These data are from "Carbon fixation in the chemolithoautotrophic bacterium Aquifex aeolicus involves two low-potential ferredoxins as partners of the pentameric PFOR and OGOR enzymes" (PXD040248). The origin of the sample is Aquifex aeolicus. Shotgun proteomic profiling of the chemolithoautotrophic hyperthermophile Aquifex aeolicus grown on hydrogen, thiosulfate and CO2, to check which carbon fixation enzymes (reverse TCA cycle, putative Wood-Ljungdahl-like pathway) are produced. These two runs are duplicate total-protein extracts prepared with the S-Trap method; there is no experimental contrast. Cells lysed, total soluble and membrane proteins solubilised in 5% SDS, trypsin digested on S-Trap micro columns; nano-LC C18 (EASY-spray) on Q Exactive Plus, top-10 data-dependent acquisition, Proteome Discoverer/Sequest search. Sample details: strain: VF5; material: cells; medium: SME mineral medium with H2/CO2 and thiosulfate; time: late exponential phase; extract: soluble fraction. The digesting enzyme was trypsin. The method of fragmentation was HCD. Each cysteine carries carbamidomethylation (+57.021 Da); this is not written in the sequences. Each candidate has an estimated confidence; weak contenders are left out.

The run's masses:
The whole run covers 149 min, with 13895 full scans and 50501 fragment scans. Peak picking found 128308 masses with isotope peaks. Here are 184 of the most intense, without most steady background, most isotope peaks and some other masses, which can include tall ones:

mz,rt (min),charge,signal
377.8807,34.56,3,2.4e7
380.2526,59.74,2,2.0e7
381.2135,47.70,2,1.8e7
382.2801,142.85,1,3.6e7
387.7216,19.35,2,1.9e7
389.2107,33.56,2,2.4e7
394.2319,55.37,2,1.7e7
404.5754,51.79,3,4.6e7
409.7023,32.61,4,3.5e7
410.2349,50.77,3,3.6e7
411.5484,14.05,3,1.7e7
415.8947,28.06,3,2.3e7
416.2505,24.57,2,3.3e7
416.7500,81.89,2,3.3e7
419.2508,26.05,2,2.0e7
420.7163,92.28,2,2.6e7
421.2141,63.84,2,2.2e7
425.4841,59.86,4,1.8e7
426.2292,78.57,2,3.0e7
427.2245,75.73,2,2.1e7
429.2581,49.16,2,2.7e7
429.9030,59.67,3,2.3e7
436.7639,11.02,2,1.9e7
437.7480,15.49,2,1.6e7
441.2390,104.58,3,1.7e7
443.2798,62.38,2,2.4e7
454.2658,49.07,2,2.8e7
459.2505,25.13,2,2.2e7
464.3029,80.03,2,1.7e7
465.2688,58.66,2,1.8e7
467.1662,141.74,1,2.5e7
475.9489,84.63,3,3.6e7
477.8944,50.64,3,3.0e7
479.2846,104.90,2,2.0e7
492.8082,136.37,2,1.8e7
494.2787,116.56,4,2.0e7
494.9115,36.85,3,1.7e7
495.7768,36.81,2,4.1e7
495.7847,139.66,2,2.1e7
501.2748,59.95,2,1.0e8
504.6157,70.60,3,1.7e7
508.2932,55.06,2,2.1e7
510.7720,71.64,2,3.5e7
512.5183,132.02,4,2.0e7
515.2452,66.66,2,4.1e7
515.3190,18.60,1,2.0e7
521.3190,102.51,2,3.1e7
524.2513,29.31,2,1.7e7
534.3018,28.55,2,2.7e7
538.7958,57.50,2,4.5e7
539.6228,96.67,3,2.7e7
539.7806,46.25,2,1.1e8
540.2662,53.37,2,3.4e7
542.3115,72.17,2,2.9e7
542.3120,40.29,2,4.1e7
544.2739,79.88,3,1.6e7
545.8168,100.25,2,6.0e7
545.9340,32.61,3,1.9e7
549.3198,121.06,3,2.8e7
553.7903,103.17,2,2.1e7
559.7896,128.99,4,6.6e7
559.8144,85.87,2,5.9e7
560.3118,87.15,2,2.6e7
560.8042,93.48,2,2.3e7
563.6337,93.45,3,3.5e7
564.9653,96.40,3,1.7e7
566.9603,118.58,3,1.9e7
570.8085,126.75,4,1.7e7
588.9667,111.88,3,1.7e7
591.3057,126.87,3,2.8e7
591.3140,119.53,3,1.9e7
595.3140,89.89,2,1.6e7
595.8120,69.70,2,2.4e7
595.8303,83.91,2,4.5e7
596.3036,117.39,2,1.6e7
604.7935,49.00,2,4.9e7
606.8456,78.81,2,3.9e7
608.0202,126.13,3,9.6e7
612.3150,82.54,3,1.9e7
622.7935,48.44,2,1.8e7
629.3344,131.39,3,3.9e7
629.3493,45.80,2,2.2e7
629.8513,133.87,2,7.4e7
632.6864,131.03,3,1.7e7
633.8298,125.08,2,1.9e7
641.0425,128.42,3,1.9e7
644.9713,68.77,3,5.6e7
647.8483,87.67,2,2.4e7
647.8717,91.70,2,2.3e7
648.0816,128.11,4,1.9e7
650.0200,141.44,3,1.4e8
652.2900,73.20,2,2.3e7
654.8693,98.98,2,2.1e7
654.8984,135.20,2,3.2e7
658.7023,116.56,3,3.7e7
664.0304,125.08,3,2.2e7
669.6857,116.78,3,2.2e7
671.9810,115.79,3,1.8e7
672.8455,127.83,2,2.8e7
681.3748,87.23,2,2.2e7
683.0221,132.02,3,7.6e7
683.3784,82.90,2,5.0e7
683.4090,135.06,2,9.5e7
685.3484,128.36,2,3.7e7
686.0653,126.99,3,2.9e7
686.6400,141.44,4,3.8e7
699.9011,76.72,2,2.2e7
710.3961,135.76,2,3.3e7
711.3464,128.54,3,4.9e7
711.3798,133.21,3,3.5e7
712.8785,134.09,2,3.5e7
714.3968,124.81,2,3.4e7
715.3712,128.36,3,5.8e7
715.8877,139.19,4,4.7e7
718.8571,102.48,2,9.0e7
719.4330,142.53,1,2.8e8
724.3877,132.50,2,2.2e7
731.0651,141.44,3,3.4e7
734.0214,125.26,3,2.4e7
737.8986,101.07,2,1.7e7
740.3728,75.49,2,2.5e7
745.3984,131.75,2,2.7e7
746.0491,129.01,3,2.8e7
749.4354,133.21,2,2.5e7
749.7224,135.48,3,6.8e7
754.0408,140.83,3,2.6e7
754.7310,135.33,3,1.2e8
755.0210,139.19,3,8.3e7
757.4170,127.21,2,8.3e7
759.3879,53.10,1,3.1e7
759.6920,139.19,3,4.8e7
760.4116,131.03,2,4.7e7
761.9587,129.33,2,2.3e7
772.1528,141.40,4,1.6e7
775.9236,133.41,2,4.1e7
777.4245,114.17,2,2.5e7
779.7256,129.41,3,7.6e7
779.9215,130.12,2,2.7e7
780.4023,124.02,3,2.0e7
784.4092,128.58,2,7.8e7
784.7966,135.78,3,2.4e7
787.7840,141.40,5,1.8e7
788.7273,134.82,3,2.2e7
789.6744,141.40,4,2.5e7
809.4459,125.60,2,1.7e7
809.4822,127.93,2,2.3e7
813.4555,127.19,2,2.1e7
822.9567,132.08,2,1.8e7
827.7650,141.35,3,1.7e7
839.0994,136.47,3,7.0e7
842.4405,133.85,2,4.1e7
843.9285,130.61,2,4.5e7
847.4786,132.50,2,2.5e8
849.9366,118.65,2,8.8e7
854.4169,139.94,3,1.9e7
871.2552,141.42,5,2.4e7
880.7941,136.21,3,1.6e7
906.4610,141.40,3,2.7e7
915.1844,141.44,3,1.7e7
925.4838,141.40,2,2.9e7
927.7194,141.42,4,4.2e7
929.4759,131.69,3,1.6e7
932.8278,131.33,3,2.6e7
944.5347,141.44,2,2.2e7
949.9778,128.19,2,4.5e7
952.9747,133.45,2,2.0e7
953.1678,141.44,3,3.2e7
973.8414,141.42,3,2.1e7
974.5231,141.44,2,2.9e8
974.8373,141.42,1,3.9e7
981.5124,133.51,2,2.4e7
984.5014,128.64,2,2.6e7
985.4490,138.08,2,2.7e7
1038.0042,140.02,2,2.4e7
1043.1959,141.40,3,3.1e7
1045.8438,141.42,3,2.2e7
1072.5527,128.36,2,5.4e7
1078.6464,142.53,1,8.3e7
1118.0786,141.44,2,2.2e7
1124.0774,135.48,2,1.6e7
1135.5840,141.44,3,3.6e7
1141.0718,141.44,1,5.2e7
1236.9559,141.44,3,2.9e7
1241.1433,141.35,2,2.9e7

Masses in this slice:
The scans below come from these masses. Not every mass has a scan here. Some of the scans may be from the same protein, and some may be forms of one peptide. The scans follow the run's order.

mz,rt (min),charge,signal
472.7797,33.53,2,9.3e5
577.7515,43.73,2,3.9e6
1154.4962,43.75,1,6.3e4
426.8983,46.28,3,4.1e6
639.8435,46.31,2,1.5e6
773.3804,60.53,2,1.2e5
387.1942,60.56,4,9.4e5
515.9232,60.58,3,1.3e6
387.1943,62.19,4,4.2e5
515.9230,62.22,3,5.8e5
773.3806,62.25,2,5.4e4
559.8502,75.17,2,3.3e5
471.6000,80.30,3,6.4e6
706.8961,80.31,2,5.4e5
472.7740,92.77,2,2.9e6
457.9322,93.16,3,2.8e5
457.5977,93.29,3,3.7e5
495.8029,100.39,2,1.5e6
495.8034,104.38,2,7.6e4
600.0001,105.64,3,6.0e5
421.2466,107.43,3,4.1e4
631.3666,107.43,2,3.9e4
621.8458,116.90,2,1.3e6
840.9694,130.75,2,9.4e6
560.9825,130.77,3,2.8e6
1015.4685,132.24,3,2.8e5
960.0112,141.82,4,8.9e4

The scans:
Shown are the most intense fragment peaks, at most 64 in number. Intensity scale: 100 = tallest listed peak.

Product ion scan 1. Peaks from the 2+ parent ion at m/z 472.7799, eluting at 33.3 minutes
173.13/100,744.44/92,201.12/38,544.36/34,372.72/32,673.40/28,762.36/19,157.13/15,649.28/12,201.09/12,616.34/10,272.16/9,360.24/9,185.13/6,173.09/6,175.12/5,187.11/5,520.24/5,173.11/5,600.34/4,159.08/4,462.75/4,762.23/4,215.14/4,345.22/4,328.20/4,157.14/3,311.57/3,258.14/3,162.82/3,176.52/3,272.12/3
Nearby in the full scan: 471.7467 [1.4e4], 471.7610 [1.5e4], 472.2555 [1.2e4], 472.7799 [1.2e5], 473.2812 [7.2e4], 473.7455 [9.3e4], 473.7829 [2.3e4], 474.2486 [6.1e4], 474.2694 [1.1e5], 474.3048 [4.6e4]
Marked peaks: 173.13 is a2, 744.44 is y7, 201.12 is b2, 544.36 is y5, 372.72 is y7^2, 673.40 is y6, 157.13 is int IA-CO, 201.09 is int AE, 272.16 is b3, 360.24 is y3, 185.13 is int IA, 173.09 is int AE-CO, 328.20 is y6-H2O^2, 272.12 is int AEA
Ranked matches:
1) SIAEALGRK 98%
From: Lon protease (lon, O66605)

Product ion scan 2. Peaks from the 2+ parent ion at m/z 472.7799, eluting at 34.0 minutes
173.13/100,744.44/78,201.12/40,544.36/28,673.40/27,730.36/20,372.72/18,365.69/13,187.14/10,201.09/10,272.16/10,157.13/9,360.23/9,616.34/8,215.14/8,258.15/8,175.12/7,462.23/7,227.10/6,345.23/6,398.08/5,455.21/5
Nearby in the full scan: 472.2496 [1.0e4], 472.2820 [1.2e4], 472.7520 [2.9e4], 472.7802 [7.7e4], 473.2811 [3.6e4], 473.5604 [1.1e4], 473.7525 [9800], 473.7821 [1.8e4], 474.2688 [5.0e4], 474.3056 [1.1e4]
The same precursor as scan 1. Shared peaks include scan 1's b2, b3, y3, y5, y6, y7 and y7^2.
Marked peaks: 173.13 is a2, 744.44 is y7, 201.12 is b2, 544.36 is y5, 673.40 is y6, 372.72 is y7^2, 201.09 is int AE, 272.16 is b3, 360.23 is y3
Ranked matches:
1) SIAEALGRK 99%
From: Lon protease (lon, O66605)

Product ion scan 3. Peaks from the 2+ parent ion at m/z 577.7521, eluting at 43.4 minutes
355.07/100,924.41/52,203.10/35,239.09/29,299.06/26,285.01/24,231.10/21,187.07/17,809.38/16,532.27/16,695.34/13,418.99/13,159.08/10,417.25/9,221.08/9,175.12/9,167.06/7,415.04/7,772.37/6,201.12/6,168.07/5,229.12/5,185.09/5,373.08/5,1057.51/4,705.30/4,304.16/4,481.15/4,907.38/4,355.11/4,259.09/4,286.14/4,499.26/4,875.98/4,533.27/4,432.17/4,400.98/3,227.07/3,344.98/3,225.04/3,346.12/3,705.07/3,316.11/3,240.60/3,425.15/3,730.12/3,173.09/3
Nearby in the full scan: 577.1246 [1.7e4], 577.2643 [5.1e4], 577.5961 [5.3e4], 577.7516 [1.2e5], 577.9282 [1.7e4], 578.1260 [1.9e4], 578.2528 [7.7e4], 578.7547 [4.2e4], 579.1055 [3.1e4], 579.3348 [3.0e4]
Marked peaks: 924.41 is y7, 203.10 is a2, 231.10 is b2, 809.38 is y6, 532.27 is y4, 695.34 is y5, 417.25 is y3, 175.12 is y1, 304.16 is y2, 907.38 is y7-NH3, 346.12 is b3
Ranked matches:
1) TEDNYDLER 99%
From: Lon protease (lon, O66605)

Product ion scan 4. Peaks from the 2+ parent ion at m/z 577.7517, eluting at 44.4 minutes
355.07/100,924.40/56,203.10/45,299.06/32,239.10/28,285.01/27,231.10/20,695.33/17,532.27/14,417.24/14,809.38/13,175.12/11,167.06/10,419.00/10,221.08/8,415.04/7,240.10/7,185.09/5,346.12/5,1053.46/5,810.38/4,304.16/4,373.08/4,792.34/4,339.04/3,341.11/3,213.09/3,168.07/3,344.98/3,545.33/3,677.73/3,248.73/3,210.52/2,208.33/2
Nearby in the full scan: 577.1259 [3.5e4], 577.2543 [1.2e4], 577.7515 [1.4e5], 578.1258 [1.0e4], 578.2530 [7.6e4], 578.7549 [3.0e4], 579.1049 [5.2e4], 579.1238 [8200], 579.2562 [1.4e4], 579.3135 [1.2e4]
The same precursor as scan 3. Recurring here: scan 3's b3, y1, y2, y3, y4, y5, y6 and y7.
Marked peaks: 924.40 is y7, 203.10 is a2, 231.10 is b2, 695.33 is y5, 532.27 is y4, 417.24 is y3, 809.38 is y6, 175.12 is y1, 346.12 is b3, 304.16 is y2, 213.09 is b2-H2O
Ranked matches:
1) TEDNYDLER 99%
From: Lon protease (lon, O66605)

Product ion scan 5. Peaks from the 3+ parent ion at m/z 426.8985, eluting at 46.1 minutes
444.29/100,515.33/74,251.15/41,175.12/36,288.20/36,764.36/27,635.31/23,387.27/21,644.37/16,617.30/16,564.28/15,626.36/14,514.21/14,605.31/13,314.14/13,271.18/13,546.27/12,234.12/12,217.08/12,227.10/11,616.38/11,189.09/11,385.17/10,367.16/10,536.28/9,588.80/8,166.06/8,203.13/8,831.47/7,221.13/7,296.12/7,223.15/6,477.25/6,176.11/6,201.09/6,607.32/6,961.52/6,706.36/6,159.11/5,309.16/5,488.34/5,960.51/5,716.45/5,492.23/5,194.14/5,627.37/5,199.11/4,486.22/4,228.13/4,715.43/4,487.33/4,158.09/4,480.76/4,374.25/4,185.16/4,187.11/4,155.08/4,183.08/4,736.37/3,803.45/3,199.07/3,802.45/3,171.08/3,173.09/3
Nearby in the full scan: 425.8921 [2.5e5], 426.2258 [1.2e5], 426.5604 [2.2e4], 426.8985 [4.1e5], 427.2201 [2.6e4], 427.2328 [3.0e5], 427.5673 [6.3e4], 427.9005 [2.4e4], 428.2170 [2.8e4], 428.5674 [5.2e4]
Marked peaks: 444.29 is y4, 515.33 is y5, 251.15 is b2, 175.12 is y1, 288.20 is y2, 764.36 is b7, 635.31 is b6, 387.27 is y3, 644.37 is y6, 564.28 is b5, 514.21 is int PESAE, 314.14 is int PES, 271.18 is y2-NH3, 546.27 is b5-H2O, 217.08 is int ES, 227.10 is int PE, 189.09 is int ES-CO, 385.17 is int PESA, 296.12 is int PES-H2O, 223.15 is a2, 477.25 is b4, 201.09 is int AE, 607.32 is a6, 309.16 is b6-H2O^2, 194.14 is y3^2, 199.11 is int PE-CO, 228.13 is int AGV, 158.09 is y1-NH3, 183.08 is int AE-H2O, 736.37 is a7, 199.07 is int ES-H2O, 802.45 is y8, 173.09 is int AE-CO
Ranked matches:
1) LHPESAEAGVIR 99%
From: Lon protease (lon, O66605)

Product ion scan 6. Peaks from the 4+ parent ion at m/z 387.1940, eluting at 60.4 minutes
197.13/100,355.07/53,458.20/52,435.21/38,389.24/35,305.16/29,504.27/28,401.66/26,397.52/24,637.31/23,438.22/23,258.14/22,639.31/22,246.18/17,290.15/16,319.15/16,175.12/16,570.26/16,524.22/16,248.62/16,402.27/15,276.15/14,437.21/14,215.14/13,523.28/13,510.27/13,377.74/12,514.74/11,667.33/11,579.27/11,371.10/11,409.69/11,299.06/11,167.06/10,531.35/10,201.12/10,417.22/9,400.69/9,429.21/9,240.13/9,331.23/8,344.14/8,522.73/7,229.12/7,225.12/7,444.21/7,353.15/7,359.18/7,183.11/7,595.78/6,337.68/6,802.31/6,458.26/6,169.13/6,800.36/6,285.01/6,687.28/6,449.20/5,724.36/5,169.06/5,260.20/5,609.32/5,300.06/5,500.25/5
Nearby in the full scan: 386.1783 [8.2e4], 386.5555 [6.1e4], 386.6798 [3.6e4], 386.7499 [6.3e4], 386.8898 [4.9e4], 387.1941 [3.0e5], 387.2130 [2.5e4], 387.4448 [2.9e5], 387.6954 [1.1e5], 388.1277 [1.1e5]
Marked peaks: 435.21 is y10^3, 389.24 is y3, 504.27 is y4, 397.52 is y9^3, 258.14 is y2-H2O, 570.26 is b9-H2O^2, 524.22 is int DRDH, 276.15 is y2, 215.14 is a2, 667.33 is y5, 579.27 is b9^2, 225.12 is b2-H2O, 359.18 is y8^3, 595.78 is y9^2, 724.36 is b6-H2O, 500.25 is int LDRD
Ranked matches:
1) EILDRDHYDLEK 99%
From: Lon protease (lon, O66605)

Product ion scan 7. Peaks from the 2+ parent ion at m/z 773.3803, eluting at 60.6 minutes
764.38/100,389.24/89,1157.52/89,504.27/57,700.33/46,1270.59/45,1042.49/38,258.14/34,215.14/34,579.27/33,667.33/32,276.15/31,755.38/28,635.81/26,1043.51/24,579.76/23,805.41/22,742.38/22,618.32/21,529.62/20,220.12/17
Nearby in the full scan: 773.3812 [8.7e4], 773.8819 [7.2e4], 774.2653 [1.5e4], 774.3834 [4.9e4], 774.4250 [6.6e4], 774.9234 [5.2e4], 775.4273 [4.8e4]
Same neutral mass as scan 6, in a different charge state and at about the same time. Recurring here: scan 6's b9^2, y2, y3, y4 and y5.
Marked peaks: 764.38 is p-H2O^2, 389.24 is y3, 1157.52 is b9, 504.27 is y4, 700.33 is b11^2, 1270.59 is b10, 1042.49 is b8, 258.14 is y2-H2O, 215.14 is a2, 579.27 is b9^2, 667.33 is y5, 276.15 is y2, 635.81 is b10^2, 742.38 is b6
Ranked matches:
1) EILDRDHYDLEK 99%
From: Lon protease (lon, O66605)

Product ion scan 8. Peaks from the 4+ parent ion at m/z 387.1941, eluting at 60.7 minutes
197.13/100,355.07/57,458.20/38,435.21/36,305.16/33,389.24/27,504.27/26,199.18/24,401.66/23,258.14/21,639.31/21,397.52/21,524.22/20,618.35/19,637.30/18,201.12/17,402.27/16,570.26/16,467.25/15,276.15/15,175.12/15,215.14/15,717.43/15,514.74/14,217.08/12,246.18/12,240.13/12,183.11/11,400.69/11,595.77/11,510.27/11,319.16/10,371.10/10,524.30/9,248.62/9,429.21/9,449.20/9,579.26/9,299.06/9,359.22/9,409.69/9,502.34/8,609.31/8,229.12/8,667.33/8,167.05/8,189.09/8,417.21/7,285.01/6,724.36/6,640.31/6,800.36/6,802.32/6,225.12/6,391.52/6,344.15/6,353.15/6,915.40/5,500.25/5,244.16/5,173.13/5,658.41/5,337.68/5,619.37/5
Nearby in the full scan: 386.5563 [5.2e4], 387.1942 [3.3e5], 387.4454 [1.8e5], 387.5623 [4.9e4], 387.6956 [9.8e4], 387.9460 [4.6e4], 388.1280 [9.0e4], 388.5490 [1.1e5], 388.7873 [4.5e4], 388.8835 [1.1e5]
The same precursor as scan 6 and at about the same time. Shared peaks include scan 6's b9^2, y2, y3, y4, y5, y9^2, y9^3 and y10^3.
Marked peaks: 435.21 is y10^3, 389.24 is y3, 504.27 is y4, 258.14 is y2-H2O, 397.52 is y9^3, 524.22 is int DRDH, 570.26 is b9-H2O^2, 276.15 is y2, 215.14 is a2, 595.77 is y9^2, 579.26 is b9^2, 667.33 is y5, 724.36 is b6-H2O, 225.12 is b2-H2O, 500.25 is int LDRD
Ranked matches:
1) EILDRDHYDLEK 99%
From: Lon protease (lon, O66605)

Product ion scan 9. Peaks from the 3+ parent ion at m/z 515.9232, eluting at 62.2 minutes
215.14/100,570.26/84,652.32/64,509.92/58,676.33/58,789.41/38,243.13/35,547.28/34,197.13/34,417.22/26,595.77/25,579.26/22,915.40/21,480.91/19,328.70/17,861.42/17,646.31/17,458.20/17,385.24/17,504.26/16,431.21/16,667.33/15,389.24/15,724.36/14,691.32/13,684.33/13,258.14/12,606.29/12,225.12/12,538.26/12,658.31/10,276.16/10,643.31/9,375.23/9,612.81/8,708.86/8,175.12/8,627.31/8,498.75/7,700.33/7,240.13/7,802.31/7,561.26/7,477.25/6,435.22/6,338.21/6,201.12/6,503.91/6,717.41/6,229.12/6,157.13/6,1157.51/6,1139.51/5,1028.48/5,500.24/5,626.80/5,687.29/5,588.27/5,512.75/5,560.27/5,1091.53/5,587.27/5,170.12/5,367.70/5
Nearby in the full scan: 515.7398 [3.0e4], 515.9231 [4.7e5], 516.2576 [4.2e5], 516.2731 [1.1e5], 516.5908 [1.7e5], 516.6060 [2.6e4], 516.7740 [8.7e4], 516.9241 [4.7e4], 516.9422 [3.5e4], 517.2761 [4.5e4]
The same neutral mass as scan 8, in a different charge state. Shared peaks include that scan's b9^2, y2, y3, y4, y5, y9^2 and y10^3.
Marked peaks: 215.14 is a2, 570.26 is b9-H2O^2, 652.32 is y10^2, 509.92 is p-H2O^3, 243.13 is b2, 595.77 is y9^2, 579.26 is b9^2, 861.42 is b7-H2O, 504.26 is y4, 431.21 is b7-H2O^2, 667.33 is y5, 389.24 is y3, 724.36 is b6-H2O, 691.32 is b11-H2O^2, 258.14 is y2-H2O, 225.12 is b2-H2O, 538.26 is y8^2, 276.16 is y2, 643.31 is y10-H2O^2, 708.86 is y11^2, 627.31 is b10-H2O^2 13C, 700.33 is b11^2, 435.22 is y10^3, 338.21 is b3-H2O, 201.12 is int LD-CO, 229.12 is int LD, 1157.51 is b9, 1139.51 is b9-H2O, 500.24 is int LDRD, 626.80 is b10-H2O^2, 512.75 is b8-H2O^2, 587.27 is y9-NH3^2
Ranked matches:
1) EILDRDHYDLEK 99%
From: Lon protease (lon, O66605)

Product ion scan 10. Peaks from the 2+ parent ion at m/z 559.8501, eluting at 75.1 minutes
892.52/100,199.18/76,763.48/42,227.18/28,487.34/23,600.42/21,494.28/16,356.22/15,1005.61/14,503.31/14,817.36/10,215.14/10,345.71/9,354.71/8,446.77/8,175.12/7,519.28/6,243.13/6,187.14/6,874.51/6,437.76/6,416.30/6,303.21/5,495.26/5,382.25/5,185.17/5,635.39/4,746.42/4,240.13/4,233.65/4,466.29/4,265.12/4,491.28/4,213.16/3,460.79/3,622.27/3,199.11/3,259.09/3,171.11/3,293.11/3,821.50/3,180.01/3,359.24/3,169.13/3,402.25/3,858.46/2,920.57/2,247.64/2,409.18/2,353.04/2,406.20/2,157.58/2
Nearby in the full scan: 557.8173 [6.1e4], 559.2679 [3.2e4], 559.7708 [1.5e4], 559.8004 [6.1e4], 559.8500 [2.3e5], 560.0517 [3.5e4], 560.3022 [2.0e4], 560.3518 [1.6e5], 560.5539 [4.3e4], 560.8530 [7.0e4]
Marked peaks: 892.52 is y7, 199.18 is a2, 763.48 is y6, 227.18 is b2, 487.34 is y4, 600.42 is y5, 356.22 is b3, 1005.61 is y8, 503.31 is y8^2, 215.14 is int IE-CO, 446.77 is y7^2, 519.28 is b4, 243.13 is int IE, 874.51 is y7-H2O, 437.76 is y7-H2O^2, 416.30 is y3, 303.21 is y2, 382.25 is y6^2, 265.12 is int EY-CO, 491.28 is a4, 293.11 is int EY, 406.20 is int IEY
Ranked matches:
1) IIEYLAIRK 99%
From: Lon protease (lon, O66605)

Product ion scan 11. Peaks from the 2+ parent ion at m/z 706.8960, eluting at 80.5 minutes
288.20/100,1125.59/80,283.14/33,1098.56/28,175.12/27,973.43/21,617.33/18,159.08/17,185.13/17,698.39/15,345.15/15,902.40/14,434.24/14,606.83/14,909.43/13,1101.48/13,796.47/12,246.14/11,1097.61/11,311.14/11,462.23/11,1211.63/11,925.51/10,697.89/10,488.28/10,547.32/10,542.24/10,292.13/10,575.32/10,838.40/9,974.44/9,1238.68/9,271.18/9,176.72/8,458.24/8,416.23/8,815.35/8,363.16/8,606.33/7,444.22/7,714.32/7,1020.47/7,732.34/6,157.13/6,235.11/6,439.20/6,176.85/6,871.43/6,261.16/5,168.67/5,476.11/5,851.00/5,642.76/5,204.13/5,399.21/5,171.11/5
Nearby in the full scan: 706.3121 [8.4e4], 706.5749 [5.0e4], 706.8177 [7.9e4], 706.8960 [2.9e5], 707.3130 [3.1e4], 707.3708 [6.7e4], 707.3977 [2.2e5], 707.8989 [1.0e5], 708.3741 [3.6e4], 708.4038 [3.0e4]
Marked peaks: 288.20 is y2, 1125.59 is b11, 1098.56 is y10-NH3, 175.12 is y1, 617.33 is y5, 185.13 is b2, 698.39 is p-NH3^2, 796.47 is b8, 1211.63 is y11-NH3, 925.51 is b9, 697.89 is p-H2O^2, 488.28 is y4, 1238.68 is b12, 271.18 is y2-NH3, 606.33 is y11-NH3^2, 732.34 is y6, 157.13 is a2, 871.43 is y7-NH3, 171.11 is int LG
Ranked matches:
1) IALGGIRDEAEIR 99%
From: Lon protease (lon, O66605)

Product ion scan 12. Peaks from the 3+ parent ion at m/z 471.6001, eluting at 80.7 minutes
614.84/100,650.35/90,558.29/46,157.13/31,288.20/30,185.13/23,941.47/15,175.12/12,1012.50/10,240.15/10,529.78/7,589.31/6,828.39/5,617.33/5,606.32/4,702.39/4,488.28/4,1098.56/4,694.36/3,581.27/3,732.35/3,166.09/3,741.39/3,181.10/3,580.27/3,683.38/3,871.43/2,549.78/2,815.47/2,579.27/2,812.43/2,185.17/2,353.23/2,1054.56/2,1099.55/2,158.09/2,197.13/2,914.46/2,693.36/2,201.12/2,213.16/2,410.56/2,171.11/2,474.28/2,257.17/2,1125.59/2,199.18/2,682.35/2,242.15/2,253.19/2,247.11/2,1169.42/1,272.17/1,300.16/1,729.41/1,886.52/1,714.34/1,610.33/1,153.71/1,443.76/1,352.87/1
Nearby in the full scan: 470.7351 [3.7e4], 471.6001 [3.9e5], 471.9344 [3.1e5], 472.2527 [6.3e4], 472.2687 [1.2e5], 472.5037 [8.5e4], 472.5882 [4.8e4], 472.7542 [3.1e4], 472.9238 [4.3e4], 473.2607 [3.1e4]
Same neutral mass as scan 11, at another charge and at about the same time. Shared peaks include scan 11's b2, b11, y1, y2, y4, y5 and y6.
Marked peaks: 614.84 is y11^2, 650.35 is y12^2, 558.29 is y10^2, 157.13 is a2, 288.20 is y2, 185.13 is b2, 175.12 is y1, 529.78 is y9^2, 617.33 is y5, 606.32 is y11-NH3^2, 488.28 is y4, 1098.56 is y10-NH3, 732.35 is y6, 871.43 is y7-NH3, 549.78 is y10-NH3^2, 158.09 is y1-NH3, 171.11 is int LG, 1125.59 is b11, 242.15 is int ALG, 714.34 is y6-H2O
Ranked matches:
1) IALGGIRDEAEIR 99%
From: Lon protease (lon, O66605)

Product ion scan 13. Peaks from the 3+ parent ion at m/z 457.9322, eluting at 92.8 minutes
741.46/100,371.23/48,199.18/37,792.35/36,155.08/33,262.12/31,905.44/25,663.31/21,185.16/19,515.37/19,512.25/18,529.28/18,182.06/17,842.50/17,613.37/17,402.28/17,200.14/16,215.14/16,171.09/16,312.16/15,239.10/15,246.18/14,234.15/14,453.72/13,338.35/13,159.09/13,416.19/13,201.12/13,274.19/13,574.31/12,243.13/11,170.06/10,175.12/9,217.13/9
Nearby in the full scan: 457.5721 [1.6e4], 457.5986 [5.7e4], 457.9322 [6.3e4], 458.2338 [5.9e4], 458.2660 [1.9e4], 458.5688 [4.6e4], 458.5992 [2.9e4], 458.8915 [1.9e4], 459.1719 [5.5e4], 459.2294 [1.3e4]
Marked peaks: 741.46 is y6, 371.23 is y6^2, 155.08 is b2, 515.37 is y4, 512.25 is b5-NH3, 529.28 is b5, 842.50 is y7, 402.28 is y3, 416.19 is b4
Ranked matches:
1) GPFNITPELVRK selected as M+1 99%
From: Lon protease (lon, O66605)

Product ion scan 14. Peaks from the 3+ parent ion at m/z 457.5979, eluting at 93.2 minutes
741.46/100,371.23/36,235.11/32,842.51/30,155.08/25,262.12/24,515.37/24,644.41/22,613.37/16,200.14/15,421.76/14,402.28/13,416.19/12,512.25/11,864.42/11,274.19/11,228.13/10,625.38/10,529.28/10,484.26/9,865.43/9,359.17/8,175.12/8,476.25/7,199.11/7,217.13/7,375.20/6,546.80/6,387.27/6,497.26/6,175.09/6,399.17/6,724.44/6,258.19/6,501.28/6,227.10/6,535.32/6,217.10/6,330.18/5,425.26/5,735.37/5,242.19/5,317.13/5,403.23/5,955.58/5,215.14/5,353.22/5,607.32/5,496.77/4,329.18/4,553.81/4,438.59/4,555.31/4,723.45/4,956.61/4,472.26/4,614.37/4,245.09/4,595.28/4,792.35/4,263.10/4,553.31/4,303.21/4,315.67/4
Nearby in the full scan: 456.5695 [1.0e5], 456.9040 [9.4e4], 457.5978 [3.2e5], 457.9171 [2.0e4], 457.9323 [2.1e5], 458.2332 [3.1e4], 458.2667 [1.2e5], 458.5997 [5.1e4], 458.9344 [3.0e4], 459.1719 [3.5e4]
Marked peaks: 741.46 is y6, 371.23 is y6^2, 842.51 is y7, 155.08 is b2, 262.12 is int FN, 515.37 is y4, 644.41 is y5, 200.14 is int NI-CO, 421.76 is y7^2, 402.28 is y3, 416.19 is b4, 512.25 is b5-NH3, 228.13 is int NI, 529.28 is b5, 359.17 is int PFN, 476.25 is int FNIT, 199.11 is int TP, 375.20 is int FNI, 399.17 is b4-NH3, 724.44 is y6-NH3, 258.19 is y4^2, 501.28 is a5, 227.10 is int PE, 535.32 is y9^2, 215.14 is int IT, 329.18 is int NIT, 438.59 is y11^3, 723.45 is y6-H2O, 472.26 is int PFNI, 303.21 is y2
Ranked matches:
1) GPFNITPELVRK 99%
From: Lon protease (lon, O66605)

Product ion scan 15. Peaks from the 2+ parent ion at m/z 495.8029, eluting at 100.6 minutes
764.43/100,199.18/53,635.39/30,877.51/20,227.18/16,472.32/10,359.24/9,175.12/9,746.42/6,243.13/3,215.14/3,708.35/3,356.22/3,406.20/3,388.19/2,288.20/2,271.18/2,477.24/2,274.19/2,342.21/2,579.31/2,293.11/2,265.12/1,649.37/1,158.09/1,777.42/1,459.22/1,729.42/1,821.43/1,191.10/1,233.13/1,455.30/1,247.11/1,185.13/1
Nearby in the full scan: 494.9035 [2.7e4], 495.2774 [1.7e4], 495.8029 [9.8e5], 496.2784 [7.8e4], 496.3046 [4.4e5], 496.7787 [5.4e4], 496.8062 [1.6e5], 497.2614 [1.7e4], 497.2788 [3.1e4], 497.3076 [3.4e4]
Relative to scan 10, this peptide measures about 128.09 Da lighter. Shared peaks include scan 10's b2 and b3. Shifted by that mass: that scan's y2 to 175.12 (y1 here), y3 to 288.20 (y2 here), y4 to 359.24 (y3 here), y5 to 472.32 (y4 here), y6 to 635.39 (y5 here).
Marked peaks: 764.43 is y6, 199.18 is a2, 635.39 is y5, 877.51 is y7, 227.18 is b2, 472.32 is y4, 359.24 is y3, 175.12 is y1, 746.42 is y6-H2O, 243.13 is int IE, 215.14 is int IE-CO, 356.22 is b3, 406.20 is int IEY, 388.19 is int IEY-H2O, 288.20 is y2, 271.18 is y2-NH3, 477.24 is int EYLA, 342.21 is y3-NH3, 293.11 is int EY, 265.12 is int EY-CO, 158.09 is y1-NH3, 455.30 is y4-NH3, 185.13 is int LA
Ranked matches:
1) IIEYLAIR 99%
From: Lon protease (lon, O66605)

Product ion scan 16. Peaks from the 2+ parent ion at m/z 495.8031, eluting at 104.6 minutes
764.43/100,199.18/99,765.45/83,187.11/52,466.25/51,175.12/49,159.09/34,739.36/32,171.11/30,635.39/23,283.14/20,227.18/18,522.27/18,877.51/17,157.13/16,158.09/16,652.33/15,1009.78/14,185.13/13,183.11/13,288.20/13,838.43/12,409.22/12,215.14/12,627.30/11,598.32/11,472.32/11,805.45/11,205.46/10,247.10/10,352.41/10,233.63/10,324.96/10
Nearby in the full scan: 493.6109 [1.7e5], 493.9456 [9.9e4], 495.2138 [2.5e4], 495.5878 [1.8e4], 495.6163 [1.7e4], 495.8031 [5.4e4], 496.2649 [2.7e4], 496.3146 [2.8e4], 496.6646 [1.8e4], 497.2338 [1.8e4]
The same precursor as scan 15, but 4 min later. Shared peaks include that scan's b2, y1, y2, y4, y5, y6 and y7.
Marked peaks: 764.43 is y6, 199.18 is a2, 175.12 is y1, 635.39 is y5, 227.18 is b2, 877.51 is y7, 157.13 is int LA-CO, 158.09 is y1-NH3, 185.13 is int LA, 288.20 is y2, 472.32 is y4
Ranked matches:
1) IIEYLAIR 99%
From: Lon protease (lon, O66605)

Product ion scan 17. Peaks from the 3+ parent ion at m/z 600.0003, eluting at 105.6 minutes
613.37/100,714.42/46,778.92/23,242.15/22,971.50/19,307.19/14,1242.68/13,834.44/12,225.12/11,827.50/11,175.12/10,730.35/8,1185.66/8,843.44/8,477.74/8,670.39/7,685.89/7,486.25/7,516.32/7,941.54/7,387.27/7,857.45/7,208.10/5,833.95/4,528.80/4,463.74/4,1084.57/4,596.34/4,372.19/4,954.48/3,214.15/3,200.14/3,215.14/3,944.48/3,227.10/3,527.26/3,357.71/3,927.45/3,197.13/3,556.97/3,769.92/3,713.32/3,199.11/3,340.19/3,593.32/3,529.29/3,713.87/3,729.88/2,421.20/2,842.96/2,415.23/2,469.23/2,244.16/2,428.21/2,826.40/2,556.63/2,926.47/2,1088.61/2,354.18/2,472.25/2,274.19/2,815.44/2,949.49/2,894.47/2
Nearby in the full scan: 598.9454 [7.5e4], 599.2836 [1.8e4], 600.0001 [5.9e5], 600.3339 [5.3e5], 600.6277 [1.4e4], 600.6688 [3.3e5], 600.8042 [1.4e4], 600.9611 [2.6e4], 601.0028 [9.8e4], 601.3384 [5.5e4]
Marked peaks: 613.37 is y5, 714.42 is y6, 778.92 is y14^2, 242.15 is b2, 971.50 is b9, 307.19 is y5^2, 1242.68 is y11, 834.44 is y15-NH3^2, 225.12 is b2-NH3, 827.50 is y7, 175.12 is y1, 1185.66 is y10, 477.74 is b9-NH3^2, 685.89 is y12^2, 486.25 is b9^2, 516.32 is y4, 941.54 is y8, 387.27 is y3, 857.45 is b8, 833.95 is y15-H2O^2, 1084.57 is b10, 596.34 is y5-NH3, 372.19 is int GEKG, 954.48 is b9-NH3, 214.15 is a2, 215.14 is int IT, 227.10 is int PE, 357.71 is y6^2, 197.13 is int IT-H2O, 769.92 is y14-H2O^2, 199.11 is int TP, 340.19 is int PEL, 593.32 is b11^2, 842.96 is y15^2, 428.21 is b4, 1088.61 is y9, 472.25 is int PFNI, 274.19 is y2
Ranked matches:
1) LQGEKGPFNITPELVR 99%
From: Lon protease (lon, O66605)

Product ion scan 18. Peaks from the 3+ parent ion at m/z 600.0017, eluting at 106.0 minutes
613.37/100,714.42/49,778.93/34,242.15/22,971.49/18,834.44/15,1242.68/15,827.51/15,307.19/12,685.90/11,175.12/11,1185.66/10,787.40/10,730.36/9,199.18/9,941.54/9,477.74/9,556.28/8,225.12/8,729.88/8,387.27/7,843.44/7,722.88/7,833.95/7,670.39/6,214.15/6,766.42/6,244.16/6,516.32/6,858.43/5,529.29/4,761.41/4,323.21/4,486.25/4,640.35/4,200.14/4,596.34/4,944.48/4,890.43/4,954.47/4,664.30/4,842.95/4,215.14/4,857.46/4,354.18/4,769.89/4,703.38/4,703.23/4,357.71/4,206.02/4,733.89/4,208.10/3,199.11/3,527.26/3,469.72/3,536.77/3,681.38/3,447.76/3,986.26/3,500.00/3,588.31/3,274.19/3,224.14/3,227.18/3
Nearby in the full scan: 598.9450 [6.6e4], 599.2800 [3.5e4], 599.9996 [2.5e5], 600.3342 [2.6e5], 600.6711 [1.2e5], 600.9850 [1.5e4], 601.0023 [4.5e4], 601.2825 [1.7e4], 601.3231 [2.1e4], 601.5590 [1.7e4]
The same precursor as scan 17 and at about the same time. The peaks in common include scan 17's y6^2, y7, y8, y10, y11, y12^2, y14^2 and y15^2.
Marked peaks: 613.37 is y5, 714.42 is y6, 778.93 is y14^2, 242.15 is b2, 971.49 is b9, 834.44 is y15-NH3^2, 1242.68 is y11, 827.51 is y7, 307.19 is y5^2, 685.90 is y12^2, 175.12 is y1, 1185.66 is y10, 941.54 is y8, 477.74 is b9-NH3^2, 225.12 is b2-NH3, 387.27 is y3, 833.95 is y15-H2O^2, 214.15 is a2, 516.32 is y4, 486.25 is b9^2, 596.34 is y5-NH3, 954.47 is b9-NH3, 842.95 is y15^2, 215.14 is int IT, 857.46 is b8, 357.71 is y6^2, 199.11 is int TP, 274.19 is y2, 224.14 is b2-H2O
Ranked matches:
1) LQGEKGPFNITPELVR 99%
From: Lon protease (lon, O66605)

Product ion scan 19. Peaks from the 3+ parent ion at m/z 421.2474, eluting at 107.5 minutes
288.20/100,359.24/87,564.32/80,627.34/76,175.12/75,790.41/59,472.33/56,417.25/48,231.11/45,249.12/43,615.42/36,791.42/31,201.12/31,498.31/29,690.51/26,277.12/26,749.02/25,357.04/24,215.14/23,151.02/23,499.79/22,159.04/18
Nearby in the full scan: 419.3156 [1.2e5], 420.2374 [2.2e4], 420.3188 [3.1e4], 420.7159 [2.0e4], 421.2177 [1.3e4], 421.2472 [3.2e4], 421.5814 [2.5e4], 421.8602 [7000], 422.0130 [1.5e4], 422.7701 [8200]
Against scan 16, the neutral mass is about 271.13 Da heavier. Recurring here: that scan's y1, y2 and y4. Moved by the same mass: that scan's b2 to 498.31 (b4 here).
Marked peaks: 288.20 is y2, 359.24 is y3, 627.34 is b5, 175.12 is y1, 790.41 is b6, 472.33 is y4, 498.31 is b4
Ranked matches:
1) DRIIEYLAIR 99%
From: Lon protease (lon, O66605)

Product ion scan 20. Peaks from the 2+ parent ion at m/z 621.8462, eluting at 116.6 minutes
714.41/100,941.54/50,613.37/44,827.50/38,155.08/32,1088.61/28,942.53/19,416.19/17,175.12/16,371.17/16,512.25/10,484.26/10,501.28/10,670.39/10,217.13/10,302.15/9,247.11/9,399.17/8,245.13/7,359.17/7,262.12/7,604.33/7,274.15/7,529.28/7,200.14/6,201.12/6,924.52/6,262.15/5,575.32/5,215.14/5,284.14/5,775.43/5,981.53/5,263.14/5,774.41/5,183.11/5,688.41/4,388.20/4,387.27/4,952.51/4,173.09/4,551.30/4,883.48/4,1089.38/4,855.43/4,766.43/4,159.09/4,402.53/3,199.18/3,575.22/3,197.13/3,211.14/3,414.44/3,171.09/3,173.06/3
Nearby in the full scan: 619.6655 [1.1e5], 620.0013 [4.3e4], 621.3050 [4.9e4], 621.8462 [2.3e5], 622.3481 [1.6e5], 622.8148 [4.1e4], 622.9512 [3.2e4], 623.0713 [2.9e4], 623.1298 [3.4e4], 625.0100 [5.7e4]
Against scan 14, this peptide measures about 128.09 Da lighter. The peaks in common include scan 14's b2, b4 and b5. Shifted by that mass: that scan's y2 to 175.12 (y1 here), y4 to 387.27 (y3 here), y6 to 613.37 (y5 here), y7 to 714.41 (y6 here).
Marked peaks: 714.41 is y6, 941.54 is y8, 613.37 is y5, 827.50 is y7, 155.08 is b2, 1088.61 is y9, 416.19 is b4, 175.12 is y1, 512.25 is b5-NH3, 501.28 is a5, 217.13 is int PF-CO, 302.15 is b3, 399.17 is b4-NH3, 245.13 is int PF, 359.17 is int PFN, 262.12 is int FN, 274.15 is a3, 529.28 is b5, 924.52 is y8-NH3, 215.14 is int IT, 284.14 is b3-H2O, 387.27 is y3, 197.13 is int IT-H2O
Ranked matches:
1) GPFNITPELVR 99%
From: Lon protease (lon, O66605)

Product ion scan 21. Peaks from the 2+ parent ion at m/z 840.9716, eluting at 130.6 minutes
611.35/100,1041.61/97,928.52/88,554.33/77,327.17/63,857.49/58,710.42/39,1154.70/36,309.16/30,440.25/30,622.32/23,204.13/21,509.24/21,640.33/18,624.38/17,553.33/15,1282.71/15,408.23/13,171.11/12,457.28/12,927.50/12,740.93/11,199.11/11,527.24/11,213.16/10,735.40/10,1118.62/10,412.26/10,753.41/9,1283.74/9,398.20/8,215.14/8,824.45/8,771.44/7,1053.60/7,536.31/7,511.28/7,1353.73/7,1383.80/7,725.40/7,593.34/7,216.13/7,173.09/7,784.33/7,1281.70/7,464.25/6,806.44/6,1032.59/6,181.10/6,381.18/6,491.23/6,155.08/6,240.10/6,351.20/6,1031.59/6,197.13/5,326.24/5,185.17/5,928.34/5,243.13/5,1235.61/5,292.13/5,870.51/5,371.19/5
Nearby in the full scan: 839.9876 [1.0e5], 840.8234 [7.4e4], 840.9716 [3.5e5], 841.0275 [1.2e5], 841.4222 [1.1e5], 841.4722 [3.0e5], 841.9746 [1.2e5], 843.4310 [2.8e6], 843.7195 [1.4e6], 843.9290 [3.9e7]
Marked peaks: 611.35 is y7, 1041.61 is y11, 928.52 is y10, 554.33 is y6, 327.17 is int PTQ, 857.49 is y9, 710.42 is y8, 1154.70 is y12, 309.16 is int GPPG, 440.25 is y5-NH3, 622.32 is b6-H2O, 204.13 is y2, 509.24 is b5-H2O, 640.33 is b6, 624.38 is int PTQILA, 553.33 is int PTQIL, 408.23 is int PPGVG, 171.11 is int PT-CO, 457.28 is y5, 740.93 is y15^2, 199.11 is int PT, 527.24 is b5, 735.40 is b7-H2O, 753.41 is b7, 398.20 is int APTQ, 824.45 is b8, 1383.80 is y14, 173.09 is a2, 806.44 is b8-H2O, 181.10 is int PT-H2O, 381.18 is b4-H2O, 155.08 is int GP, 351.20 is int VGPP
Ranked matches:
1) EAPTQILAFVGPPGVGK 99%
From: Lon protease (lon, O66605)

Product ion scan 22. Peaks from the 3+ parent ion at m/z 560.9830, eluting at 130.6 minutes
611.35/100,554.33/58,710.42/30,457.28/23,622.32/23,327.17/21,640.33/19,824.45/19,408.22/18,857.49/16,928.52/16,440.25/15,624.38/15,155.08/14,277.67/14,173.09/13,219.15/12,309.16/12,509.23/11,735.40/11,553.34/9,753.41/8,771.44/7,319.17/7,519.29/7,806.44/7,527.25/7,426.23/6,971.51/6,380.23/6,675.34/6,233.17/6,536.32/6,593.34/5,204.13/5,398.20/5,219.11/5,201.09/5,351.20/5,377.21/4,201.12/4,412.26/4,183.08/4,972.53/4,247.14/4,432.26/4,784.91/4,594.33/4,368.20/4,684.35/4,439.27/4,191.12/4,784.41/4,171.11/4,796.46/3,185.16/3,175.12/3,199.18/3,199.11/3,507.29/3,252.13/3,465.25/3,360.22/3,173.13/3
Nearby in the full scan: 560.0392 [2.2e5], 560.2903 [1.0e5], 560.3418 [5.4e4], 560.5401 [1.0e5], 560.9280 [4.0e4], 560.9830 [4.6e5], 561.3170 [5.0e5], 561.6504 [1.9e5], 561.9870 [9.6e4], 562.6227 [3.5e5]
Same neutral mass as scan 21, at another charge and at about the same time. Shared peaks include that scan's b8, y2, y5, y6, y7, y8, y9 and y10.
Marked peaks: 611.35 is y7, 554.33 is y6, 710.42 is y8, 457.28 is y5, 622.32 is b6-H2O, 327.17 is int PTQ, 640.33 is b6, 824.45 is b8, 408.22 is int PPGVG, 857.49 is y9, 928.52 is y10, 440.25 is y5-NH3, 624.38 is int PTQILA, 155.08 is int GP, 277.67 is y6^2, 173.09 is a2, 219.15 is int FV-CO, 309.16 is int GPPG, 509.23 is b5-H2O, 735.40 is b7-H2O, 553.34 is int PTQIL, 753.41 is b7, 806.44 is b8-H2O, 527.25 is b5, 204.13 is y2, 398.20 is int APTQ, 219.11 is int AF, 201.09 is b2, 351.20 is int VGPP, 183.08 is b2-H2O, 247.14 is int FV, 191.12 is int AF-CO, 171.11 is int PT-CO, 796.46 is a8, 199.11 is int PT, 252.13 is int GPP, 360.22 is y4
Ranked matches:
1) EAPTQILAFVGPPGVGK 99%
From: Lon protease (lon, O66605)

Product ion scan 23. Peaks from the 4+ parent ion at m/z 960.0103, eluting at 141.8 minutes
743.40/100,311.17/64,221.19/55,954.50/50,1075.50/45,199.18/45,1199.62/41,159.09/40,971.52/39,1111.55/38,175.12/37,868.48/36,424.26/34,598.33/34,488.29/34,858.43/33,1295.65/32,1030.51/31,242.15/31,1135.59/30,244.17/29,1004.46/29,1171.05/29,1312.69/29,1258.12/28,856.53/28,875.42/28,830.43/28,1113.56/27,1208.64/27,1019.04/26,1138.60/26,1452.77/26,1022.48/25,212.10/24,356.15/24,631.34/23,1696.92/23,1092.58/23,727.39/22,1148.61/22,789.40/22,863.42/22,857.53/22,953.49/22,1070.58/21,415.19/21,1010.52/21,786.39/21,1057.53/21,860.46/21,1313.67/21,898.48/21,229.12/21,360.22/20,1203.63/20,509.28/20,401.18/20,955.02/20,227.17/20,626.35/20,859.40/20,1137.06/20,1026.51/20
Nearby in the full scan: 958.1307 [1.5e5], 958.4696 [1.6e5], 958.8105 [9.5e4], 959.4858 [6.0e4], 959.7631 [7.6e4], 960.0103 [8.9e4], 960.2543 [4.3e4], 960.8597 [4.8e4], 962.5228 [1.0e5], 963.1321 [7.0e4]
Marked peaks: 743.40 is y6, 311.17 is b3, 954.50 is y18^2, 1199.62 is y10, 971.52 is y8, 868.48 is y16^2, 424.26 is b4, 858.43 is y7, 1135.59 is y21^2, 1312.69 is y11, 1208.64 is y33^3, 1452.77 is b13, 212.10 is b2, 953.49 is y8-H2O, 1070.58 is y9, 955.02 is p-H2O^4
Ranked matches:
1) NPVIMLDEIDKLAISFQGDPAAALLEVLDPEQNKK selected as M+2 90%
From: Lon protease (lon, O66605)

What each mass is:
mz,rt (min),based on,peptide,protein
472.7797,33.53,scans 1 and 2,SIAEALGRK,lon
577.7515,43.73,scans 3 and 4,TEDNYDLER,lon
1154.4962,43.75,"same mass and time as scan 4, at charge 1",TEDNYDLER,lon
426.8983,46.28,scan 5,LHPESAEAGVIR,lon
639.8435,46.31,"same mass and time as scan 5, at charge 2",LHPESAEAGVIR,lon
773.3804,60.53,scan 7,EILDRDHYDLEK,lon
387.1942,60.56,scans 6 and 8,EILDRDHYDLEK,lon
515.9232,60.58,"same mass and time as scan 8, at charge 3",EILDRDHYDLEK,lon
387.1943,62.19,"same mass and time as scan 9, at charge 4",EILDRDHYDLEK,lon
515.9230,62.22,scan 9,EILDRDHYDLEK,lon
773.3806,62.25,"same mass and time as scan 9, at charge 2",EILDRDHYDLEK,lon
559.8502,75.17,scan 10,IIEYLAIRK,lon
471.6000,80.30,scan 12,IALGGIRDEAEIR,lon
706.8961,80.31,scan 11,IALGGIRDEAEIR,lon
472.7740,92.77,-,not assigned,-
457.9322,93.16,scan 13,GPFNITPELVRK selected as M+1,lon
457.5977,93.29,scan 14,GPFNITPELVRK,lon
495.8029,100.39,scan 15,IIEYLAIR,lon
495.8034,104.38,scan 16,IIEYLAIR,lon
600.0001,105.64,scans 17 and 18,LQGEKGPFNITPELVR,lon
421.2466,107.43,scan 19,DRIIEYLAIR,lon
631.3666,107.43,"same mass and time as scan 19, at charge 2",DRIIEYLAIR,lon
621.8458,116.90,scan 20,GPFNITPELVR,lon
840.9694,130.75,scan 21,EAPTQILAFVGPPGVGK,lon
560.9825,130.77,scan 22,EAPTQILAFVGPPGVGK,lon
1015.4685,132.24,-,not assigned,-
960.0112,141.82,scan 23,NPVIMLDEIDKLAISFQGDPAAALLEVLDPEQNKK selected as M+2,lon

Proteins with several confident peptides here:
- Scans 1, 2, 3, 4, 5, 6, 7, 8, 9, 10, 11, 12, 13, 14, 15, 16, 17, 18, 19, 20, 21, 22 and 23: 13 peptides of Lon protease (lon, O66605). These scans cover residues 293-304, 319-327, 330-341, 344-354, 360-376, 382-390, 394-406, 431-465 and 575-591 of its 795 residues.